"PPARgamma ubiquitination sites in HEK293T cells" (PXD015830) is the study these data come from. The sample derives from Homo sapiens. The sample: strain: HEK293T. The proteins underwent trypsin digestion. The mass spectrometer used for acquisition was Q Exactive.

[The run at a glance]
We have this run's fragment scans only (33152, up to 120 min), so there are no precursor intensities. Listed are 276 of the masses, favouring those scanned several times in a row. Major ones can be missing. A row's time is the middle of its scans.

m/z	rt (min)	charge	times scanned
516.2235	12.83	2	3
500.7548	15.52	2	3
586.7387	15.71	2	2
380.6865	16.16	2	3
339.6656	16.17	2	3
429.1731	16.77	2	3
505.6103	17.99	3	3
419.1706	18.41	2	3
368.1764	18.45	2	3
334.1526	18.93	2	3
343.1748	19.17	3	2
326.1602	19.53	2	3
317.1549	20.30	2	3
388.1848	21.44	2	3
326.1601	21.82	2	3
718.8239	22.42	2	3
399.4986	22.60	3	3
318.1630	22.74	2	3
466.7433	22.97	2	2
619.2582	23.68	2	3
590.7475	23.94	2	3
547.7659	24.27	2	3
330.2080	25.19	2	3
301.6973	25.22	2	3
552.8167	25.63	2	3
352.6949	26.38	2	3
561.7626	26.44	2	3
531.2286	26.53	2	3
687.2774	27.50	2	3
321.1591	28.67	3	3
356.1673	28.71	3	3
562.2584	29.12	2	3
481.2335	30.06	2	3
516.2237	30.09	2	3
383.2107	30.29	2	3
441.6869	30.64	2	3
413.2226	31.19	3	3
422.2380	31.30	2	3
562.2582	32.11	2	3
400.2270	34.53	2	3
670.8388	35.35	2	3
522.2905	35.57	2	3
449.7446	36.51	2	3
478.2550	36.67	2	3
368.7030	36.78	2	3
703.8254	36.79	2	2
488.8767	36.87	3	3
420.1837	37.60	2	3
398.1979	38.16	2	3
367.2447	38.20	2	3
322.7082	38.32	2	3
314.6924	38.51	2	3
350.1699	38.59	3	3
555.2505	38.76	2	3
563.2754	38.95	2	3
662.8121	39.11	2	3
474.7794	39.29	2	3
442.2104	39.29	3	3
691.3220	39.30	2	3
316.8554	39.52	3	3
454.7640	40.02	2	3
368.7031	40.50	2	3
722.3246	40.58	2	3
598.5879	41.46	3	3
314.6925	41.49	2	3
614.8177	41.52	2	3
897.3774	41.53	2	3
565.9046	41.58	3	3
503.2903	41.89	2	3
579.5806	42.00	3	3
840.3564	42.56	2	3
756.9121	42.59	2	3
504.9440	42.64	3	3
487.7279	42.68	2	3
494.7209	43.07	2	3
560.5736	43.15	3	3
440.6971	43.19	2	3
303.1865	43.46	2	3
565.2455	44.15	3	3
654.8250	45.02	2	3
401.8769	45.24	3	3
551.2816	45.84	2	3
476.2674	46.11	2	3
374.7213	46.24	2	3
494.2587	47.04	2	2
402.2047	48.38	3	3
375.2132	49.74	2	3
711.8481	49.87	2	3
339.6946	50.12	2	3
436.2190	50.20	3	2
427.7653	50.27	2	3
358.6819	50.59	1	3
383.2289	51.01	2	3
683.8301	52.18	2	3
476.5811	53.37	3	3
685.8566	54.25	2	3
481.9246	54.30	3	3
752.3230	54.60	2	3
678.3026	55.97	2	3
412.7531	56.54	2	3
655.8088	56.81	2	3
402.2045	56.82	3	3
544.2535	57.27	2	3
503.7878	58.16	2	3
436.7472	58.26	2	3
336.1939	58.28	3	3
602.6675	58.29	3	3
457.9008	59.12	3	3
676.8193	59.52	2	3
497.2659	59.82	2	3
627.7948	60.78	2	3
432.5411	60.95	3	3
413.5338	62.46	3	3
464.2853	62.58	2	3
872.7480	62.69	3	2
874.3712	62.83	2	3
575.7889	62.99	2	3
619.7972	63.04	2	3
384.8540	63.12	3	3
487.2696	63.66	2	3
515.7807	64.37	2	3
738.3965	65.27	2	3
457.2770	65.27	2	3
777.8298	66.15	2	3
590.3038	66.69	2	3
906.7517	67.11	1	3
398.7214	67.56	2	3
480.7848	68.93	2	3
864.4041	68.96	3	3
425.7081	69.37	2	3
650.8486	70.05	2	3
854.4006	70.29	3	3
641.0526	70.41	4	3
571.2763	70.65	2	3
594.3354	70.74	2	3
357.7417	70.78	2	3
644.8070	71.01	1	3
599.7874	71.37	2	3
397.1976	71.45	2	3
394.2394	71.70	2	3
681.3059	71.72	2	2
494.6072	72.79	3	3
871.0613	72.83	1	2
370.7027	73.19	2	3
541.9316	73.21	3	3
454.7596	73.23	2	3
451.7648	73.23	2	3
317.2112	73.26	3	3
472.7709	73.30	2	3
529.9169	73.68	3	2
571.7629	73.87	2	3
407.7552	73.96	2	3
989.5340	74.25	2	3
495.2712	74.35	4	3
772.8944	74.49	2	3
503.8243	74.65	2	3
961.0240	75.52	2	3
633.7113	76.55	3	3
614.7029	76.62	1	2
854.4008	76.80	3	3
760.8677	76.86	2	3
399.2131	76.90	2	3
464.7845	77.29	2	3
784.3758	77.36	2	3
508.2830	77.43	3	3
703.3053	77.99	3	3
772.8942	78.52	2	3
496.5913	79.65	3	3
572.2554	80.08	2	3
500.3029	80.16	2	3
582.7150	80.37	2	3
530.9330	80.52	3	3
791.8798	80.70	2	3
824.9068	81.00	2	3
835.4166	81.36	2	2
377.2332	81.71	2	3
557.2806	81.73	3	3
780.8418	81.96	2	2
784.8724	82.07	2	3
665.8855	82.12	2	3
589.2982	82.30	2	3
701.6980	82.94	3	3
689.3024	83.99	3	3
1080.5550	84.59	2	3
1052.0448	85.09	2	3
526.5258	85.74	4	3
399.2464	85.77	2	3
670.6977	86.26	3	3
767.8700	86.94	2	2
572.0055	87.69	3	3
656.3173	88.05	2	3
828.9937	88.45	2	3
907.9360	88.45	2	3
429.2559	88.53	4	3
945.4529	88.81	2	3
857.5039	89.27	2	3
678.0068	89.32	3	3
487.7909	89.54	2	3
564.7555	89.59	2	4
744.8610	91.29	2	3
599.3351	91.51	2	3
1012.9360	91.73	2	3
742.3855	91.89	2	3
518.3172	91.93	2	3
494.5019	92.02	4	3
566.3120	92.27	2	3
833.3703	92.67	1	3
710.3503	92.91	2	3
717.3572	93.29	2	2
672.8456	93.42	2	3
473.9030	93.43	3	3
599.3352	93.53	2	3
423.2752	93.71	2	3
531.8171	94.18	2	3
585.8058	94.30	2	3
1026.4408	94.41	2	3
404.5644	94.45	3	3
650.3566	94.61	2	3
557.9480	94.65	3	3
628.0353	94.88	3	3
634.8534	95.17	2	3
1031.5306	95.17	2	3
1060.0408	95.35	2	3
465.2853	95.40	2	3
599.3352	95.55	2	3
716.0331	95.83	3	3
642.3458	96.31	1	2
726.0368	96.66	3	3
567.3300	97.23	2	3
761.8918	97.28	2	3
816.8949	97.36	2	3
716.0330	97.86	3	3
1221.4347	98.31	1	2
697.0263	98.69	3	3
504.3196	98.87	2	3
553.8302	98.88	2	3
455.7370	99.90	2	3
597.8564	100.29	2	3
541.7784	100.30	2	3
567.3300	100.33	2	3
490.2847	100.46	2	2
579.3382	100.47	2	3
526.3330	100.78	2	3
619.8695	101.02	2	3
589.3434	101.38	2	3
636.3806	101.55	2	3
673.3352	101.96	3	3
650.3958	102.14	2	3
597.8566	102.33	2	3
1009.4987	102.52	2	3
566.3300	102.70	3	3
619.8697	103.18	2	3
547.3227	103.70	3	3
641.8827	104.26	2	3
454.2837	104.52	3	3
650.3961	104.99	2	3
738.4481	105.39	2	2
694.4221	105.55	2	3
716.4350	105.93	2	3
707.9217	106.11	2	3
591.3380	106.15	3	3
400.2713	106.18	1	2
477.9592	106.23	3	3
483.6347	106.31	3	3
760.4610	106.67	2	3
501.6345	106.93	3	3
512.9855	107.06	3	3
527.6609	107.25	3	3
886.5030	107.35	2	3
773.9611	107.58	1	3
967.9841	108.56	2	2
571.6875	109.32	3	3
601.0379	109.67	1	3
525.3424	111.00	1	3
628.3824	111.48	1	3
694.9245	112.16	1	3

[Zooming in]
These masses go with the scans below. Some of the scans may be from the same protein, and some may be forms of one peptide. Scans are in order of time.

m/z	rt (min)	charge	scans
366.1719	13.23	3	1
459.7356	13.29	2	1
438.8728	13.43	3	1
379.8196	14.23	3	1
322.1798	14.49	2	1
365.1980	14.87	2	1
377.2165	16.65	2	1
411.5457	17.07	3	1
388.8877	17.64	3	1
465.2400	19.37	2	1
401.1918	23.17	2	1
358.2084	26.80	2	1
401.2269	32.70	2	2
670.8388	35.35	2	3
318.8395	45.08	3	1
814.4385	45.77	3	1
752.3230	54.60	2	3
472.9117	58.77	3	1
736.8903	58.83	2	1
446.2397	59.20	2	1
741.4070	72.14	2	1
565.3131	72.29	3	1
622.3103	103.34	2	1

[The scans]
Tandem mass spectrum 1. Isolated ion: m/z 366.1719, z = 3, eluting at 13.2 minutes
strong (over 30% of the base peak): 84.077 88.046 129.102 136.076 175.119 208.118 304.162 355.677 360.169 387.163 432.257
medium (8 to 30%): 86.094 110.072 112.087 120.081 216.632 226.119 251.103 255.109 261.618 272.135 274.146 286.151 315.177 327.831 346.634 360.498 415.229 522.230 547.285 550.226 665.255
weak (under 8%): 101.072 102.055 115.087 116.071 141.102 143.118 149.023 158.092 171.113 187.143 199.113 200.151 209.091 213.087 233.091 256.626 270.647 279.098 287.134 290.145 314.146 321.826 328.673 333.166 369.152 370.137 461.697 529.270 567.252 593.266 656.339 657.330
Peptide candidates:
1. DRDYDKER, probability 0.99
Source protein: Pre-mRNA-splicing factor 38B (PRPF38B, Q5VTL8)
Peak labels: 175.119 [y1] | 304.162 [y2] | 432.257 [y3] | 216.632 [y3++] | 547.285 [y4] | 274.146 [y4++] | 355.677 [y5++] | 327.831 [y7+++] | 272.135 [b2] | 387.163 [b3] | 550.226 [b4] | 665.255 [b5] | 461.697 [b7++] | 158.092 [y1-NH3] | 286.151 [y2-H2O] | 287.134 [y2-NH3] | 415.229 [y3-NH3] | 208.118 [y3-NH3++] | 529.270 [y4-H2O] | 255.109 [b2-NH3] | 369.152 [b3-H2O] | 370.137 [b3-NH3] | 522.230 [a4] | 360.169 [p-H2O+++] | 360.498 [p-NH3+++] | 251.103 [DY-CO internal] | 279.098 [DY internal] | 102.055 [imm. E] | 112.087 [imm. R-NH3] | 136.076 [imm. Y]

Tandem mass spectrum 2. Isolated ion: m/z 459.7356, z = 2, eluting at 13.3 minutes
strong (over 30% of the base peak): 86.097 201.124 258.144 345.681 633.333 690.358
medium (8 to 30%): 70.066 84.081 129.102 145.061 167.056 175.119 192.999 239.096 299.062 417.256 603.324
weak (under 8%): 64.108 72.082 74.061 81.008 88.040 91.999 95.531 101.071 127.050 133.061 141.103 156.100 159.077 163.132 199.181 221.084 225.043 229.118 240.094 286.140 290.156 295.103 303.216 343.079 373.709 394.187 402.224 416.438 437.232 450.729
Peptide candidates:
1. DISE(cam)NKR, probability 0.75
Source protein: Heat shock cognate 71 kDa protein (HSPA8, P11142) (or a close relative), if the peptide is right
Peak labels: 175.119 [y1] | 303.216 [y2] | 417.256 [y3] | 603.324 [y4] | 690.358 [y5] | 345.681 [y5++] | 402.224 [y6++] | 229.118 [b2] | 88.040 [a1] | 201.124 [a2] | 450.729 [p-H2O++] | 84.081 [imm. K-NH3] | 86.097 [imm. L/I]

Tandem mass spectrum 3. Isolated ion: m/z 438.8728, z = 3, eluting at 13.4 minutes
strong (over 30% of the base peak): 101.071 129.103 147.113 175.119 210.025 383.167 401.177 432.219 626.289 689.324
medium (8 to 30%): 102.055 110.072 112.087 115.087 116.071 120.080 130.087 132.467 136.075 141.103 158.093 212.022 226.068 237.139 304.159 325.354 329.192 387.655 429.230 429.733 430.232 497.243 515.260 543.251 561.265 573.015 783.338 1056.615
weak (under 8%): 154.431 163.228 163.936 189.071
Peptide candidates:
1. ERDPQQEQER, probability 0.99
Source protein: Tether containing UBX domain for GLUT4 (ASPSCR1, Q9BZE9)
Peak labels: 175.119 [y1] | 304.159 [y2] | 432.219 [y3] | 561.265 [y4] | 689.324 [y5] | 401.177 [b3] | 626.289 [b5] | 158.093 [y1-NH3] | 543.251 [y4-H2O] | 383.167 [b3-H2O] | 102.055 [a1] | 497.243 [RDPQ internal] | 101.071 [imm. Q] | 112.087 [imm. R-NH3]

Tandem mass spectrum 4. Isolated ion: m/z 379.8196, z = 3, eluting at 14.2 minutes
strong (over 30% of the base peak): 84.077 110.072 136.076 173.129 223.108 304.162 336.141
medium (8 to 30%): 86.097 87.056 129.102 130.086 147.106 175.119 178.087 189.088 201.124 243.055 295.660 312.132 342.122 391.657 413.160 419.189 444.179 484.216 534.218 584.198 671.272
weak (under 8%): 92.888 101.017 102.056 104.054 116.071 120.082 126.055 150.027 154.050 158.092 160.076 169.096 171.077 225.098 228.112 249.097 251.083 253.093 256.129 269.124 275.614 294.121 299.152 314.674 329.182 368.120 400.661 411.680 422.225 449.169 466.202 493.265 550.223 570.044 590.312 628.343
Peptide candidates:
1. SYSEHDDER, probability 0.99
Source protein: Nuclear RNA export factor 1 (NXF1, Q9UBU9)
Peak labels: 175.119 [y1] | 304.162 [y2] | 419.189 [y3] | 534.218 [y4] | 671.272 [y5] | 336.141 [y5++] | 400.661 [y6++] | 444.179 [y7++] | 158.092 [y1-NH3] | 391.657 [y6-H2O++] | 449.169 [b4-H2O] | 223.108 [a2] | 225.098 [HD-CO internal] | 253.093 [HD internal] | 368.120 [HDD internal] | 102.056 [imm. E] | 110.072 [imm. H] | 136.076 [imm. Y]

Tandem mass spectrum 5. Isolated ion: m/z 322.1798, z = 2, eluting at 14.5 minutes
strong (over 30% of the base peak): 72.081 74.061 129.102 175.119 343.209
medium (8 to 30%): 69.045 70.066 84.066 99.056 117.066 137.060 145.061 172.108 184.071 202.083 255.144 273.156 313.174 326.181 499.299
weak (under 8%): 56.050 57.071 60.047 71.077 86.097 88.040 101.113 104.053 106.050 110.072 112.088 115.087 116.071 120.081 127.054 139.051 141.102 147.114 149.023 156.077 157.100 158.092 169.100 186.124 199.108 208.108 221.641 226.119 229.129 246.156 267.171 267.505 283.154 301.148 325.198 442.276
Peptide candidates:
1. GSGVPAR, probability 0.95
Peak labels: 175.119 [y1] | 246.156 [y2] | 343.209 [y3] | 442.276 [y4] | 221.641 [y4++] | 499.299 [y5] | 145.061 [b2] | 202.083 [b3] | 301.148 [b4] | 158.092 [y1-NH3] | 229.129 [y2-NH3] | 325.198 [y3-H2O] | 326.181 [y3-NH3] | 184.071 [b3-H2O] | 117.066 [a2] | 273.156 [a4] | 313.174 [p-H2O++] | 70.066 [imm. P] | 72.081 [imm. V] | 112.088 [imm. R-NH3]

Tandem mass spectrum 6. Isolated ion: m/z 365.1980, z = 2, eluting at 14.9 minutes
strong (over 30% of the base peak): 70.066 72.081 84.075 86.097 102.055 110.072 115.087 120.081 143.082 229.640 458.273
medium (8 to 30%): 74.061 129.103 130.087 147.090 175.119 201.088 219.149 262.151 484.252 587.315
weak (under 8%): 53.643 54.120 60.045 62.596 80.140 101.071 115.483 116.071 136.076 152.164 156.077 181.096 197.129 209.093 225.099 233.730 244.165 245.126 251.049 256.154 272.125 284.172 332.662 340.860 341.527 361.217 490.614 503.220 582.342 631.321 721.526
Peptide candidates:
1. AAEPVSR, probability 0.95
Source protein: Septin-9 (SEPTIN9, Q9UHD8)
Peak labels: 175.119 [y1] | 262.151 [y2] | 361.217 [y3] | 458.273 [y4] | 229.640 [y4++] | 587.315 [y5] | 143.082 [b2] | 272.125 [b3] | 245.126 [y2-NH3] | 115.087 [a2] | 197.129 [PV internal] | 201.088 [AE internal] | 60.045 [imm. S] | 70.066 [imm. P] | 72.081 [imm. V] | 102.055 [imm. E]

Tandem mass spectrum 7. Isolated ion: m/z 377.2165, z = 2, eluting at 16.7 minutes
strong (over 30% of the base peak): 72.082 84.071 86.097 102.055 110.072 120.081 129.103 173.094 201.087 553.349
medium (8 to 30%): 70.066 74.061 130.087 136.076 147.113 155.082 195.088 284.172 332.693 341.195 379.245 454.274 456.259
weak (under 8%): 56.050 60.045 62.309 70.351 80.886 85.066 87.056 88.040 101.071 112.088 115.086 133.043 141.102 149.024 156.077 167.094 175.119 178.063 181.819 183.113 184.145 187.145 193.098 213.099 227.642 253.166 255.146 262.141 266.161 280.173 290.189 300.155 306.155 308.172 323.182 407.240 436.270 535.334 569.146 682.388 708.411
Peptide candidates:
1. AEVLGHK, probability 0.99
Source protein: Septin-9 (SEPTIN9, Q9UHD8)
Peak labels: 147.113 [y1] | 284.172 [y2] | 341.195 [y3] | 454.274 [y4] | 227.642 [y4++] | 553.349 [y5] | 682.388 [y6] | 201.087 [b2] | 300.155 [b3] | 129.103 [y1-H2O] | 130.087 [y1-NH3] | 266.161 [y2-H2O] | 323.182 [y3-H2O] | 436.270 [y4-H2O] | 332.693 [y6-H2O++] | 173.094 [a2] | 167.094 [GH-CO internal] | 195.088 [GH internal] | 308.172 [LGH internal] | 407.240 [VLGH internal] | 72.082 [imm. V] | 86.097 [imm. L/I] | 102.055 [imm. E] | 110.072 [imm. H]

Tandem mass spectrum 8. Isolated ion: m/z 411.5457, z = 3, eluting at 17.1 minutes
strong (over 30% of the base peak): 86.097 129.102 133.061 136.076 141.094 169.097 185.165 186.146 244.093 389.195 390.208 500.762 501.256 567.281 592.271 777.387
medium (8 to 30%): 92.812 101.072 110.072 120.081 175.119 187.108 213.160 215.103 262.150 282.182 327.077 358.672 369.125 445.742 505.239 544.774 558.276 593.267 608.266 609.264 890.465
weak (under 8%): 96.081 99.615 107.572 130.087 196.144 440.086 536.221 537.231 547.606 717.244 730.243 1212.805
Peptide candidates:
1. VDQLK(cam)SDQSR, probability 0.90
Source protein: Keratin, type II cytoskeletal 1 (KRT1, P04264) (or a close relative), a common contaminant
Peak labels: 175.119 [y1] | 262.150 [y2] | 390.208 [y3] | 505.239 [y4] | 592.271 [y5] | 777.387 [y6] | 389.195 [y6++] | 890.465 [y7] | 445.742 [y7++] | 567.281 [y9++] | 215.103 [b2] | 500.762 [y8-H2O++] | 501.256 [y8-NH3++] | 558.276 [y9-H2O++] | 187.108 [a2] | 244.093 [DQ internal] | 86.097 [imm. L/I] | 101.072 [imm. Q]

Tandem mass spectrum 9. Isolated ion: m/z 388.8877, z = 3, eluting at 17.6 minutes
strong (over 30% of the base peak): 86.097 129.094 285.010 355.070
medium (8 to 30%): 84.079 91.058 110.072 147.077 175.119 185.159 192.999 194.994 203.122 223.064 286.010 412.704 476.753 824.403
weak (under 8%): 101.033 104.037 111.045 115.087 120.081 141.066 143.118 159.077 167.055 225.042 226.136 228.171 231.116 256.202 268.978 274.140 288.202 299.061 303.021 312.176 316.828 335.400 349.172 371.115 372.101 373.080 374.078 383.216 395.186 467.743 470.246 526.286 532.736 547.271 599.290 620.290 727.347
Peptide candidates:
1. IVKPQESAHR, probability 0.99
Source protein: Septin-9 (SEPTIN9, Q9UHD8)
Peak labels: 175.119 [y1] | 312.176 [y2] | 383.216 [y3] | 470.246 [y4] | 599.290 [y5] | 727.347 [y6] | 824.403 [y7] | 412.704 [y7++] | 476.753 [y8++] | 526.286 [y9++] | 467.743 [y8-H2O++] | 86.097 [imm. L/I] | 110.072 [imm. H]

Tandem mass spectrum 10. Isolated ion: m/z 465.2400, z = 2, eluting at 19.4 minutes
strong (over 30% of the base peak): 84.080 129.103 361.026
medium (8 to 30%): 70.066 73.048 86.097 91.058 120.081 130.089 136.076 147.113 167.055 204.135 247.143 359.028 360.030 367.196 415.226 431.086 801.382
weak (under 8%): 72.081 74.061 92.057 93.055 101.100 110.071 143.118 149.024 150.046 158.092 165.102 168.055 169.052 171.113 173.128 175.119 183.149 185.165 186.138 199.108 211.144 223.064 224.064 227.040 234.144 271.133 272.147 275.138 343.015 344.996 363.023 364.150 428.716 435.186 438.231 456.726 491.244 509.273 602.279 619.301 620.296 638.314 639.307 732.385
Peptide candidates:
1. KYEAAYGK, probability 0.99
Source protein: Trifunctional enzyme subunit alpha, mitochondrial (HADHA, P40939)
Peak labels: 147.113 [y1] | 204.135 [y2] | 367.196 [y3] | 438.231 [y4] | 509.273 [y5] | 638.314 [y6] | 801.382 [y7] | 129.103 [y1-H2O] | 130.089 [y1-NH3] | 620.296 [y6-H2O] | 275.138 [b2-NH3] | 456.726 [p-NH3++] | 84.080 [imm. K-NH3] | 136.076 [imm. Y]

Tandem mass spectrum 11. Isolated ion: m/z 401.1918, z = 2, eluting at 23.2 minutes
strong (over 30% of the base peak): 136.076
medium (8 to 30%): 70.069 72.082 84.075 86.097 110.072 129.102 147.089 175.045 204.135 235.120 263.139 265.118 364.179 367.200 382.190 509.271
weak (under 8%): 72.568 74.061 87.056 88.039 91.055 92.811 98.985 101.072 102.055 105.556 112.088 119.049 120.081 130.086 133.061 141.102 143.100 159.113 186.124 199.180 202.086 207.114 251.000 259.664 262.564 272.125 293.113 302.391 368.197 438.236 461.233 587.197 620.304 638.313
Against scan 10, this peptide measures about 128.10 Da lighter. Recurring here: scan 10's y2, y3, y4, y5 and y6.
Peptide candidates:
1. YEAAYGK, probability 0.99
Source protein: Trifunctional enzyme subunit alpha, mitochondrial (HADHA, P40939)
Peak labels: 204.135 [y2] | 367.200 [y3] | 438.236 [y4] | 509.271 [y5] | 638.313 [y6] | 293.113 [b2] | 129.102 [y1-H2O] | 130.086 [y1-NH3] | 186.124 [y2-H2O] | 620.304 [y6-H2O] | 265.118 [a2] | 272.125 [EAA internal] | 102.055 [imm. E] | 136.076 [imm. Y]

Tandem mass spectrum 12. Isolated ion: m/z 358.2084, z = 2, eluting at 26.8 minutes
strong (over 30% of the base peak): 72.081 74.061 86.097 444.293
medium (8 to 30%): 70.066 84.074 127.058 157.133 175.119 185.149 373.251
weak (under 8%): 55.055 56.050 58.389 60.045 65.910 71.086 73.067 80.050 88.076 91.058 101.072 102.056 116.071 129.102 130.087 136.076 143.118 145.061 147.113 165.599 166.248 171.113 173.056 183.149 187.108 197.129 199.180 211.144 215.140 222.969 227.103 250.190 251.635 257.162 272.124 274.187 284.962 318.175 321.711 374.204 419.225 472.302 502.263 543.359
Peptide candidates:
1. GDVAVVR, probability 0.95
Source protein: Trifunctional enzyme subunit alpha, mitochondrial (HADHA, P40939)
Peak labels: 175.119 [y1] | 274.187 [y2] | 373.251 [y3] | 444.293 [y4] | 543.359 [y5] | 173.056 [b2] | 272.124 [b3] | 257.162 [y2-NH3] | 145.061 [a2] | 72.081 [imm. V]

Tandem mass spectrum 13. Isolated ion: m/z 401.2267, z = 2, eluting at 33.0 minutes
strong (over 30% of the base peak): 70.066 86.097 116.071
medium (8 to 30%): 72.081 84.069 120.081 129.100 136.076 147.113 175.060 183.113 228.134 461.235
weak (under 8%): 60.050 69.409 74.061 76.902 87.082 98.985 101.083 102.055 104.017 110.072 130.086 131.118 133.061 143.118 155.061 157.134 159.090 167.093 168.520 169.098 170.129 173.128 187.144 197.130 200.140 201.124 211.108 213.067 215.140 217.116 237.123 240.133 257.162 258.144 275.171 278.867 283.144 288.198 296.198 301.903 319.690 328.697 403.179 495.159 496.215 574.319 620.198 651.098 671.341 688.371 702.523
Peptide candidates:
1. INLDAQK, probability 0.95
Source protein: Centrosomal protein of 290 kDa (CEP290, O15078)
Peak labels: 147.113 [y1] | 275.171 [y2] | 461.235 [y4] | 574.319 [y5] | 228.134 [b2] | 130.086 [y1-NH3] | 257.162 [y2-H2O] | 258.144 [y2-NH3] | 671.341 [y6-NH3] | 211.108 [b2-NH3] | 200.140 [a2] | 86.097 [imm. L/I]

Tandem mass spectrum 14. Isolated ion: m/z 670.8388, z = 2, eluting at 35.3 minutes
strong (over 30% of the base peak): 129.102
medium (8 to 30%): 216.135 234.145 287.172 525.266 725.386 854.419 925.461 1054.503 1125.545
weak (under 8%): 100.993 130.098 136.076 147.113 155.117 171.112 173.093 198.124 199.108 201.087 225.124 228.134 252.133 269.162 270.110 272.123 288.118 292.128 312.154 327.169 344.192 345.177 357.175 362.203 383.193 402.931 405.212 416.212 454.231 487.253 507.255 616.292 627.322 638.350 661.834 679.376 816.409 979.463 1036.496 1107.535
Peptide candidates:
1. SKAEAESLYQSK, probability 0.99
Source protein: Keratin, type II cytoskeletal 1 (KRT1, P04264) (or a close relative), a common contaminant
Peak labels: 147.113 [y1] | 234.145 [y2] | 362.203 [y3] | 525.266 [y4] | 638.350 [y5] | 725.386 [y6] | 854.419 [y7] | 925.461 [y8] | 1054.503 [y9] | 1125.545 [y10] | 627.322 [y11++] | 216.135 [b2] | 287.172 [b3] | 416.212 [b4] | 487.253 [b5] | 616.292 [b6] | 816.409 [b8] | 979.463 [b9] | 1107.535 [b10] | 129.102 [y1-H2O] | 344.192 [y3-H2O] | 345.177 [y3-NH3] | 507.255 [y4-H2O] | 454.231 [y8-H2O++] | 1036.496 [y9-H2O] | 198.124 [b2-H2O] | 199.108 [b2-NH3] | 269.162 [b3-H2O] | 661.834 [p-H2O++] | 173.093 [AE-CO internal] | 201.087 [AE internal] | 270.110 [AES-H2O internal] | 272.123 [AEA internal] | 288.118 [AES internal] | 292.128 [YQ internal] | 405.212 [LYQ internal] | 136.076 [imm. Y]

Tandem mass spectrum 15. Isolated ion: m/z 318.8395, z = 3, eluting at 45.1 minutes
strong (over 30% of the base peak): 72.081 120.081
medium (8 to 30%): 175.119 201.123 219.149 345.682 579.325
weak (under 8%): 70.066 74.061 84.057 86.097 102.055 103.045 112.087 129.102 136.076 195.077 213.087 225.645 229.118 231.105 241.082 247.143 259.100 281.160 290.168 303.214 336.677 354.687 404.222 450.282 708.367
Peptide candidates:
1. FVEEFKR, probability 0.99
Source protein: Heat shock 70 kDa protein 1A (HSPA1A, P0DMV8) (or a close relative)
Peak labels: 175.119 [y1] | 303.214 [y2] | 450.282 [y3] | 225.645 [y3++] | 579.325 [y4] | 290.168 [y4++] | 708.367 [y5] | 354.687 [y5++] | 404.222 [y6++] | 247.143 [b2] | 281.160 [y4-H2O++] | 345.682 [y5-H2O++] | 219.149 [a2] | 201.123 [VE-CO internal] | 229.118 [VE internal] | 72.081 [imm. V] | 102.055 [imm. E] | 112.087 [imm. R-NH3] | 120.081 [imm. F]

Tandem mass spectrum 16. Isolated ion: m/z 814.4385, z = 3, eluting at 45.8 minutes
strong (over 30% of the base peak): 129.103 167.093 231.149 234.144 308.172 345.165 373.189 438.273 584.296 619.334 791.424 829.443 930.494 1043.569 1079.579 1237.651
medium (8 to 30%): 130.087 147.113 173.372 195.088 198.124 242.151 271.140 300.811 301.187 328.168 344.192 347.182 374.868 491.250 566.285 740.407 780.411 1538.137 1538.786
Peptide candidates:
1. KIQENQPENSKTLATQLNQQK picked at isotope +1, probability 0.60
Source protein: Dystonin (DST, Q03001), if the peptide is right
Peak labels: 147.113 [y1] | 930.494 [y8] | 1043.569 [y9] | 791.424 [b14++] | 129.103 [y1-H2O] | 130.087 [y1-NH3]

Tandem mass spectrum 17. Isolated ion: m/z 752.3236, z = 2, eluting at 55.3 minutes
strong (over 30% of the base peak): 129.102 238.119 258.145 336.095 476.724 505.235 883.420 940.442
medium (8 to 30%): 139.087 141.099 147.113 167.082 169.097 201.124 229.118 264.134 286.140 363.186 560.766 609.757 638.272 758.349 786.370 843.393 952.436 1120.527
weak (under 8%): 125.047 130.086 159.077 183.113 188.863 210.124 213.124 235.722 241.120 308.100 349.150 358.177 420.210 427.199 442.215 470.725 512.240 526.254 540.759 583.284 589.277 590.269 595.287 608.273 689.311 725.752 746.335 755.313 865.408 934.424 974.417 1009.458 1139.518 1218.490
Peptide candidates: unassigned

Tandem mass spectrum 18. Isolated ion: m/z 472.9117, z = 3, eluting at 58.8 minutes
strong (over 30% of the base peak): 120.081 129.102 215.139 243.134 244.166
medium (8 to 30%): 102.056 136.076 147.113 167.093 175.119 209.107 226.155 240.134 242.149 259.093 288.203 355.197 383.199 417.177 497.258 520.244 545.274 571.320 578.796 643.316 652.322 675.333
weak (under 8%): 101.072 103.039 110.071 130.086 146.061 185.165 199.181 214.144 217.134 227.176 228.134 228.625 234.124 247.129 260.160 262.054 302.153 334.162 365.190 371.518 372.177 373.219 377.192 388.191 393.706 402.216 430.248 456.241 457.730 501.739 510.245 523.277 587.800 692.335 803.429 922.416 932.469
Peptide candidates:
1. LEELEKEEELR, probability 0.99
Source protein: GTP-binding protein 4 (GTPBP4, Q9BZE4)
Peak labels: 175.119 [y1] | 288.203 [y2] | 675.333 [y5] | 803.429 [y6] | 402.216 [y6++] | 932.469 [y7] | 523.277 [y8++] | 587.800 [y9++] | 652.322 [y10++] | 243.134 [b2] | 372.177 [b3] | 393.706 [y6-NH3++] | 457.730 [y7-H2O++] | 578.796 [y9-H2O++] | 643.316 [y10-H2O++] | 215.139 [a2] | 102.056 [imm. E]

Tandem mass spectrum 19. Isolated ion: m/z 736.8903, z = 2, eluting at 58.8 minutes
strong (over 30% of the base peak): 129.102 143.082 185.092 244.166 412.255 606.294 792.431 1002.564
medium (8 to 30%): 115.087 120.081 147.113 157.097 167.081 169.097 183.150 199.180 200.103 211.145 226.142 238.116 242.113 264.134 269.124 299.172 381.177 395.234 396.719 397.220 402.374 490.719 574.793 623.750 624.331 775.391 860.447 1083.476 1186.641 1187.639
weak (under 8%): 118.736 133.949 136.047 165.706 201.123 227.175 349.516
Peptide candidates:
1. AAGSPSPLPAPDPAPK, probability 0.99
Source protein: Tether containing UBX domain for GLUT4 (ASPSCR1, Q9BZE9)
Peak labels: 147.113 [y1] | 244.166 [y2] | 412.255 [y4] | 624.331 [y6] | 792.431 [y8] | 396.719 [y8++] | 1002.564 [y10] | 1186.641 [y12] | 143.082 [b2] | 200.103 [b3] | 129.102 [y1-H2O] | 395.234 [y4-NH3] | 775.391 [y8-NH3] | 269.124 [b4-H2O] | 115.087 [a2] | 157.097 [SP-CO internal] | 167.081 [SP-H2O internal] | 169.097 [PA internal] | 183.150 [PL-CO internal] | 185.092 [SP internal] | 211.145 [PL internal] | 242.113 [GSP internal] | 381.177 [PAPD internal] | 397.220 [y8++ M+1] | 1187.639 [y12 M+1]

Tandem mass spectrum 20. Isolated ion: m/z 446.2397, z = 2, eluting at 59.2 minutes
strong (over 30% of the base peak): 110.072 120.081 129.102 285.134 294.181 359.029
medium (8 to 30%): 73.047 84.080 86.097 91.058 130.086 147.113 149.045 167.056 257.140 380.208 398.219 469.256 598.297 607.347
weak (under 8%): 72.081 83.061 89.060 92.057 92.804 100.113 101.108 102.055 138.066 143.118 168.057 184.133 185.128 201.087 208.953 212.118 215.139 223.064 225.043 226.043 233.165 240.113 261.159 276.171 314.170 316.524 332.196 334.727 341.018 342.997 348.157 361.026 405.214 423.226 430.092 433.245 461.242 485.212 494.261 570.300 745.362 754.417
Peptide candidates:
1. LFAHEFK, probability 0.95
Source protein: FRAS1-related extracellular matrix protein 3 (FREM3, P0C091)
Peak labels: 147.113 [y1] | 294.181 [y2] | 423.226 [y3] | 261.159 [b2] | 332.196 [b3] | 469.256 [b4] | 598.297 [b5] | 745.362 [b6] | 129.102 [y1-H2O] | 130.086 [y1-NH3] | 276.171 [y2-H2O] | 405.214 [y3-H2O] | 233.165 [a2] | 570.300 [a5] | 485.212 [FAHE internal] | 84.080 [imm. K-NH3] | 86.097 [imm. L/I] | 101.108 [imm. K] | 102.055 [imm. E] | 110.072 [imm. H] | 120.081 [imm. F]

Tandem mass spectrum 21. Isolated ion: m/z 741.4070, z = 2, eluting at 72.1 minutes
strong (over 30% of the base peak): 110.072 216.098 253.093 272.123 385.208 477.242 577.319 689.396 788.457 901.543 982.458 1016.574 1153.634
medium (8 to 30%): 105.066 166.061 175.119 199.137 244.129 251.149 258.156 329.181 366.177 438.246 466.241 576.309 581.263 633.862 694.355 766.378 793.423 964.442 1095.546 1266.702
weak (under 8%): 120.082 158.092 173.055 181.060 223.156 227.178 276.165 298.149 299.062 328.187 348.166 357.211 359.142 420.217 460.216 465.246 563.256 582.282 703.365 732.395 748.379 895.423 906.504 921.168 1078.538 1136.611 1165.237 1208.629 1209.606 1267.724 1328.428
Peptide candidates:
1. SQIHDIVLVGGSTR, probability 0.99
Source protein: Heat shock cognate 71 kDa protein (HSPA8, P11142)
Peak labels: 175.119 [y1] | 276.165 [y2] | 420.217 [y4] | 477.242 [y5] | 576.309 [y6] | 689.396 [y7] | 788.457 [y8] | 901.543 [y9] | 1016.574 [y10] | 1153.634 [y11] | 577.319 [y11++] | 1266.702 [y12] | 633.862 [y12++] | 216.098 [b2] | 329.181 [b3] | 466.241 [b4] | 581.263 [b5] | 694.355 [b6] | 793.423 [b7] | 906.504 [b8] | 158.092 [y1-NH3] | 258.156 [y2-H2O] | 460.216 [y5-NH3] | 1136.611 [y11-NH3] | 563.256 [b5-H2O] | 438.246 [a4] | 732.395 [p-H2O++] | 223.156 [IH-CO internal] | 251.149 [IH internal] | 253.093 [HD internal] | 328.187 [DIV internal] | 366.177 [IHD internal] | 465.246 [HDIV internal] | 110.072 [imm. H]

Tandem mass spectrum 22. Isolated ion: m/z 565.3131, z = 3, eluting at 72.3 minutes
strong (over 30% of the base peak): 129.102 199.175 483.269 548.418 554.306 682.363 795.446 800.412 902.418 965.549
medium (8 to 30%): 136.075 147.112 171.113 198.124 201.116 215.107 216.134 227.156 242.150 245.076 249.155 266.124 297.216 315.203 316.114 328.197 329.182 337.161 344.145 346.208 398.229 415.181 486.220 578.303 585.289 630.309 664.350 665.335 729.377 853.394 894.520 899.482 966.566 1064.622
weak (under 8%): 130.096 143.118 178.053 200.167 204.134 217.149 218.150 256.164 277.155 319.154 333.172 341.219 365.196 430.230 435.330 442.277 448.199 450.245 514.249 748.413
Peptide candidates:
1. SKVDEAVAVLQAHQAK, probability 0.99
Source protein: Polyadenylate-binding protein 1 (PABPC1, P11940) (or a close relative)
Peak labels: 147.112 [y1] | 218.150 [y2] | 346.208 [y3] | 483.269 [y4] | 554.306 [y5] | 682.363 [y6] | 795.446 [y7] | 398.229 [y7++] | 894.520 [y8] | 965.549 [y9] | 1064.622 [y10] | 216.134 [b2] | 315.203 [b3] | 430.230 [b4] | 630.309 [b6] | 729.377 [b7] | 365.196 [b7++] | 800.412 [b8] | 899.482 [b9] | 450.245 [b9++] | 129.102 [y1-H2O] | 328.197 [y3-H2O] | 329.182 [y3-NH3] | 665.335 [y6-NH3] | 333.172 [y6-NH3++] | 198.124 [b2-H2O] | 143.118 [AV-CO internal] | 171.113 [AV internal] | 242.150 [LQ internal] | 245.076 [DE internal] | 266.124 [HQ internal] | 316.114 [DEA internal] | 337.161 [QAH internal] | 341.219 [VLQ internal] | 344.145 [VDE internal] | 415.181 [VDEA internal]

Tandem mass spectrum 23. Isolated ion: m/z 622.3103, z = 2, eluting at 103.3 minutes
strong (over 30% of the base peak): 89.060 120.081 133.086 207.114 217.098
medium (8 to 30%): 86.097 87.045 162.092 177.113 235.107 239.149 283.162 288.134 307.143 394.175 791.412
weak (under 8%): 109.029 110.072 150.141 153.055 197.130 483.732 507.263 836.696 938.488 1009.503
Peptide candidates:
1. FSAFGNILSC(cam)K, probability 0.99
Source protein: Polyadenylate-binding protein 1 (PABPC1, P11940) (or a close relative)
Peak labels: 307.143 [y2] | 394.175 [y3] | 507.263 [y4] | 791.412 [y7] | 938.488 [y8] | 1009.503 [y9] | 235.107 [b2] | 217.098 [b2-H2O] | 288.134 [b3-H2O] | 207.114 [a2] | 86.097 [imm. L/I] | 120.081 [imm. F]

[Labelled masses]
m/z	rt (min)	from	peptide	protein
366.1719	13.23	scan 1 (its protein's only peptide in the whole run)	DRDYDKER	PRPF38B (rests on one peptide)
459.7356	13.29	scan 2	DISE(cam)NKR (uncertain)	HSPA8 (or a close relative), if the peptide is right
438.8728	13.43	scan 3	ERDPQQEQER	ASPSCR1
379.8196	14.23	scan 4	SYSEHDDER	NXF1
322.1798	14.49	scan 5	GSGVPAR	-
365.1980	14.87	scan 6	AAEPVSR	SEPTIN9
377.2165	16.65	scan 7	AEVLGHK	SEPTIN9
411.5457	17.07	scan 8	VDQLK(cam)SDQSR	KRT1 (or a close relative), a contaminant
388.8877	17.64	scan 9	IVKPQESAHR	SEPTIN9
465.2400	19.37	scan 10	KYEAAYGK	HADHA
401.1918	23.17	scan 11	YEAAYGK	HADHA
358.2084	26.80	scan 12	GDVAVVR	HADHA
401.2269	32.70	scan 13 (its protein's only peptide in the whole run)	INLDAQK	CEP290 (rests on one peptide)
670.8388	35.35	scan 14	SKAEAESLYQSK	KRT1 (or a close relative), a contaminant
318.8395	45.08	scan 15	FVEEFKR	HSPA1A (or a close relative)
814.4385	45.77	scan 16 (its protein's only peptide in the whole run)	KIQENQPENSKTLATQLNQQK picked at isotope +1 (uncertain)	DST, if the peptide is right (rests on one peptide)
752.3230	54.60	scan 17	unlabelled	-
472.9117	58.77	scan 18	LEELEKEEELR	GTPBP4
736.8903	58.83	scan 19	AAGSPSPLPAPDPAPK	ASPSCR1
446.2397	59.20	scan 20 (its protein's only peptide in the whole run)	LFAHEFK	FREM3 (rests on one peptide)
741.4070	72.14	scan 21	SQIHDIVLVGGSTR	HSPA8
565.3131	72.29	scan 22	SKVDEAVAVLQAHQAK	PABPC1 (or a close relative)
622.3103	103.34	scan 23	FSAFGNILSC(cam)K	PABPC1 (or a close relative)

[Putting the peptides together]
- Scans 3 and 19: 2 peptides of Tether containing UBX domain for GLUT4 (ASPSCR1, Q9BZE9). These scans cover residues 300-309 and 497-512 of its 553 residues.
- Scans 6, 7 and 9: 3 peptides of Septin-9 (SEPTIN9, Q9UHD8). These scans cover residues 100-106, 135-141 and 154-163 of its 586 residues.
- Scans 8 and 14: 2 peptides of Keratin, type II cytoskeletal 1 (KRT1, P04264), a common contaminant. These scans cover residues 242-251 and 365-376 of its 644 residues.
- Scans 10, 11 and 12: 3 peptides of Trifunctional enzyme subunit alpha, mitochondrial (HADHA, P40939). These scans cover residues 47-53 and 735-742 of its 763 residues.
- Scans 22 and 23: 2 peptides of Polyadenylate-binding protein 1 (PABPC1, P11940). These scans cover residues 119-129 and 605-620 of its 636 residues. Each could also come from a close relative.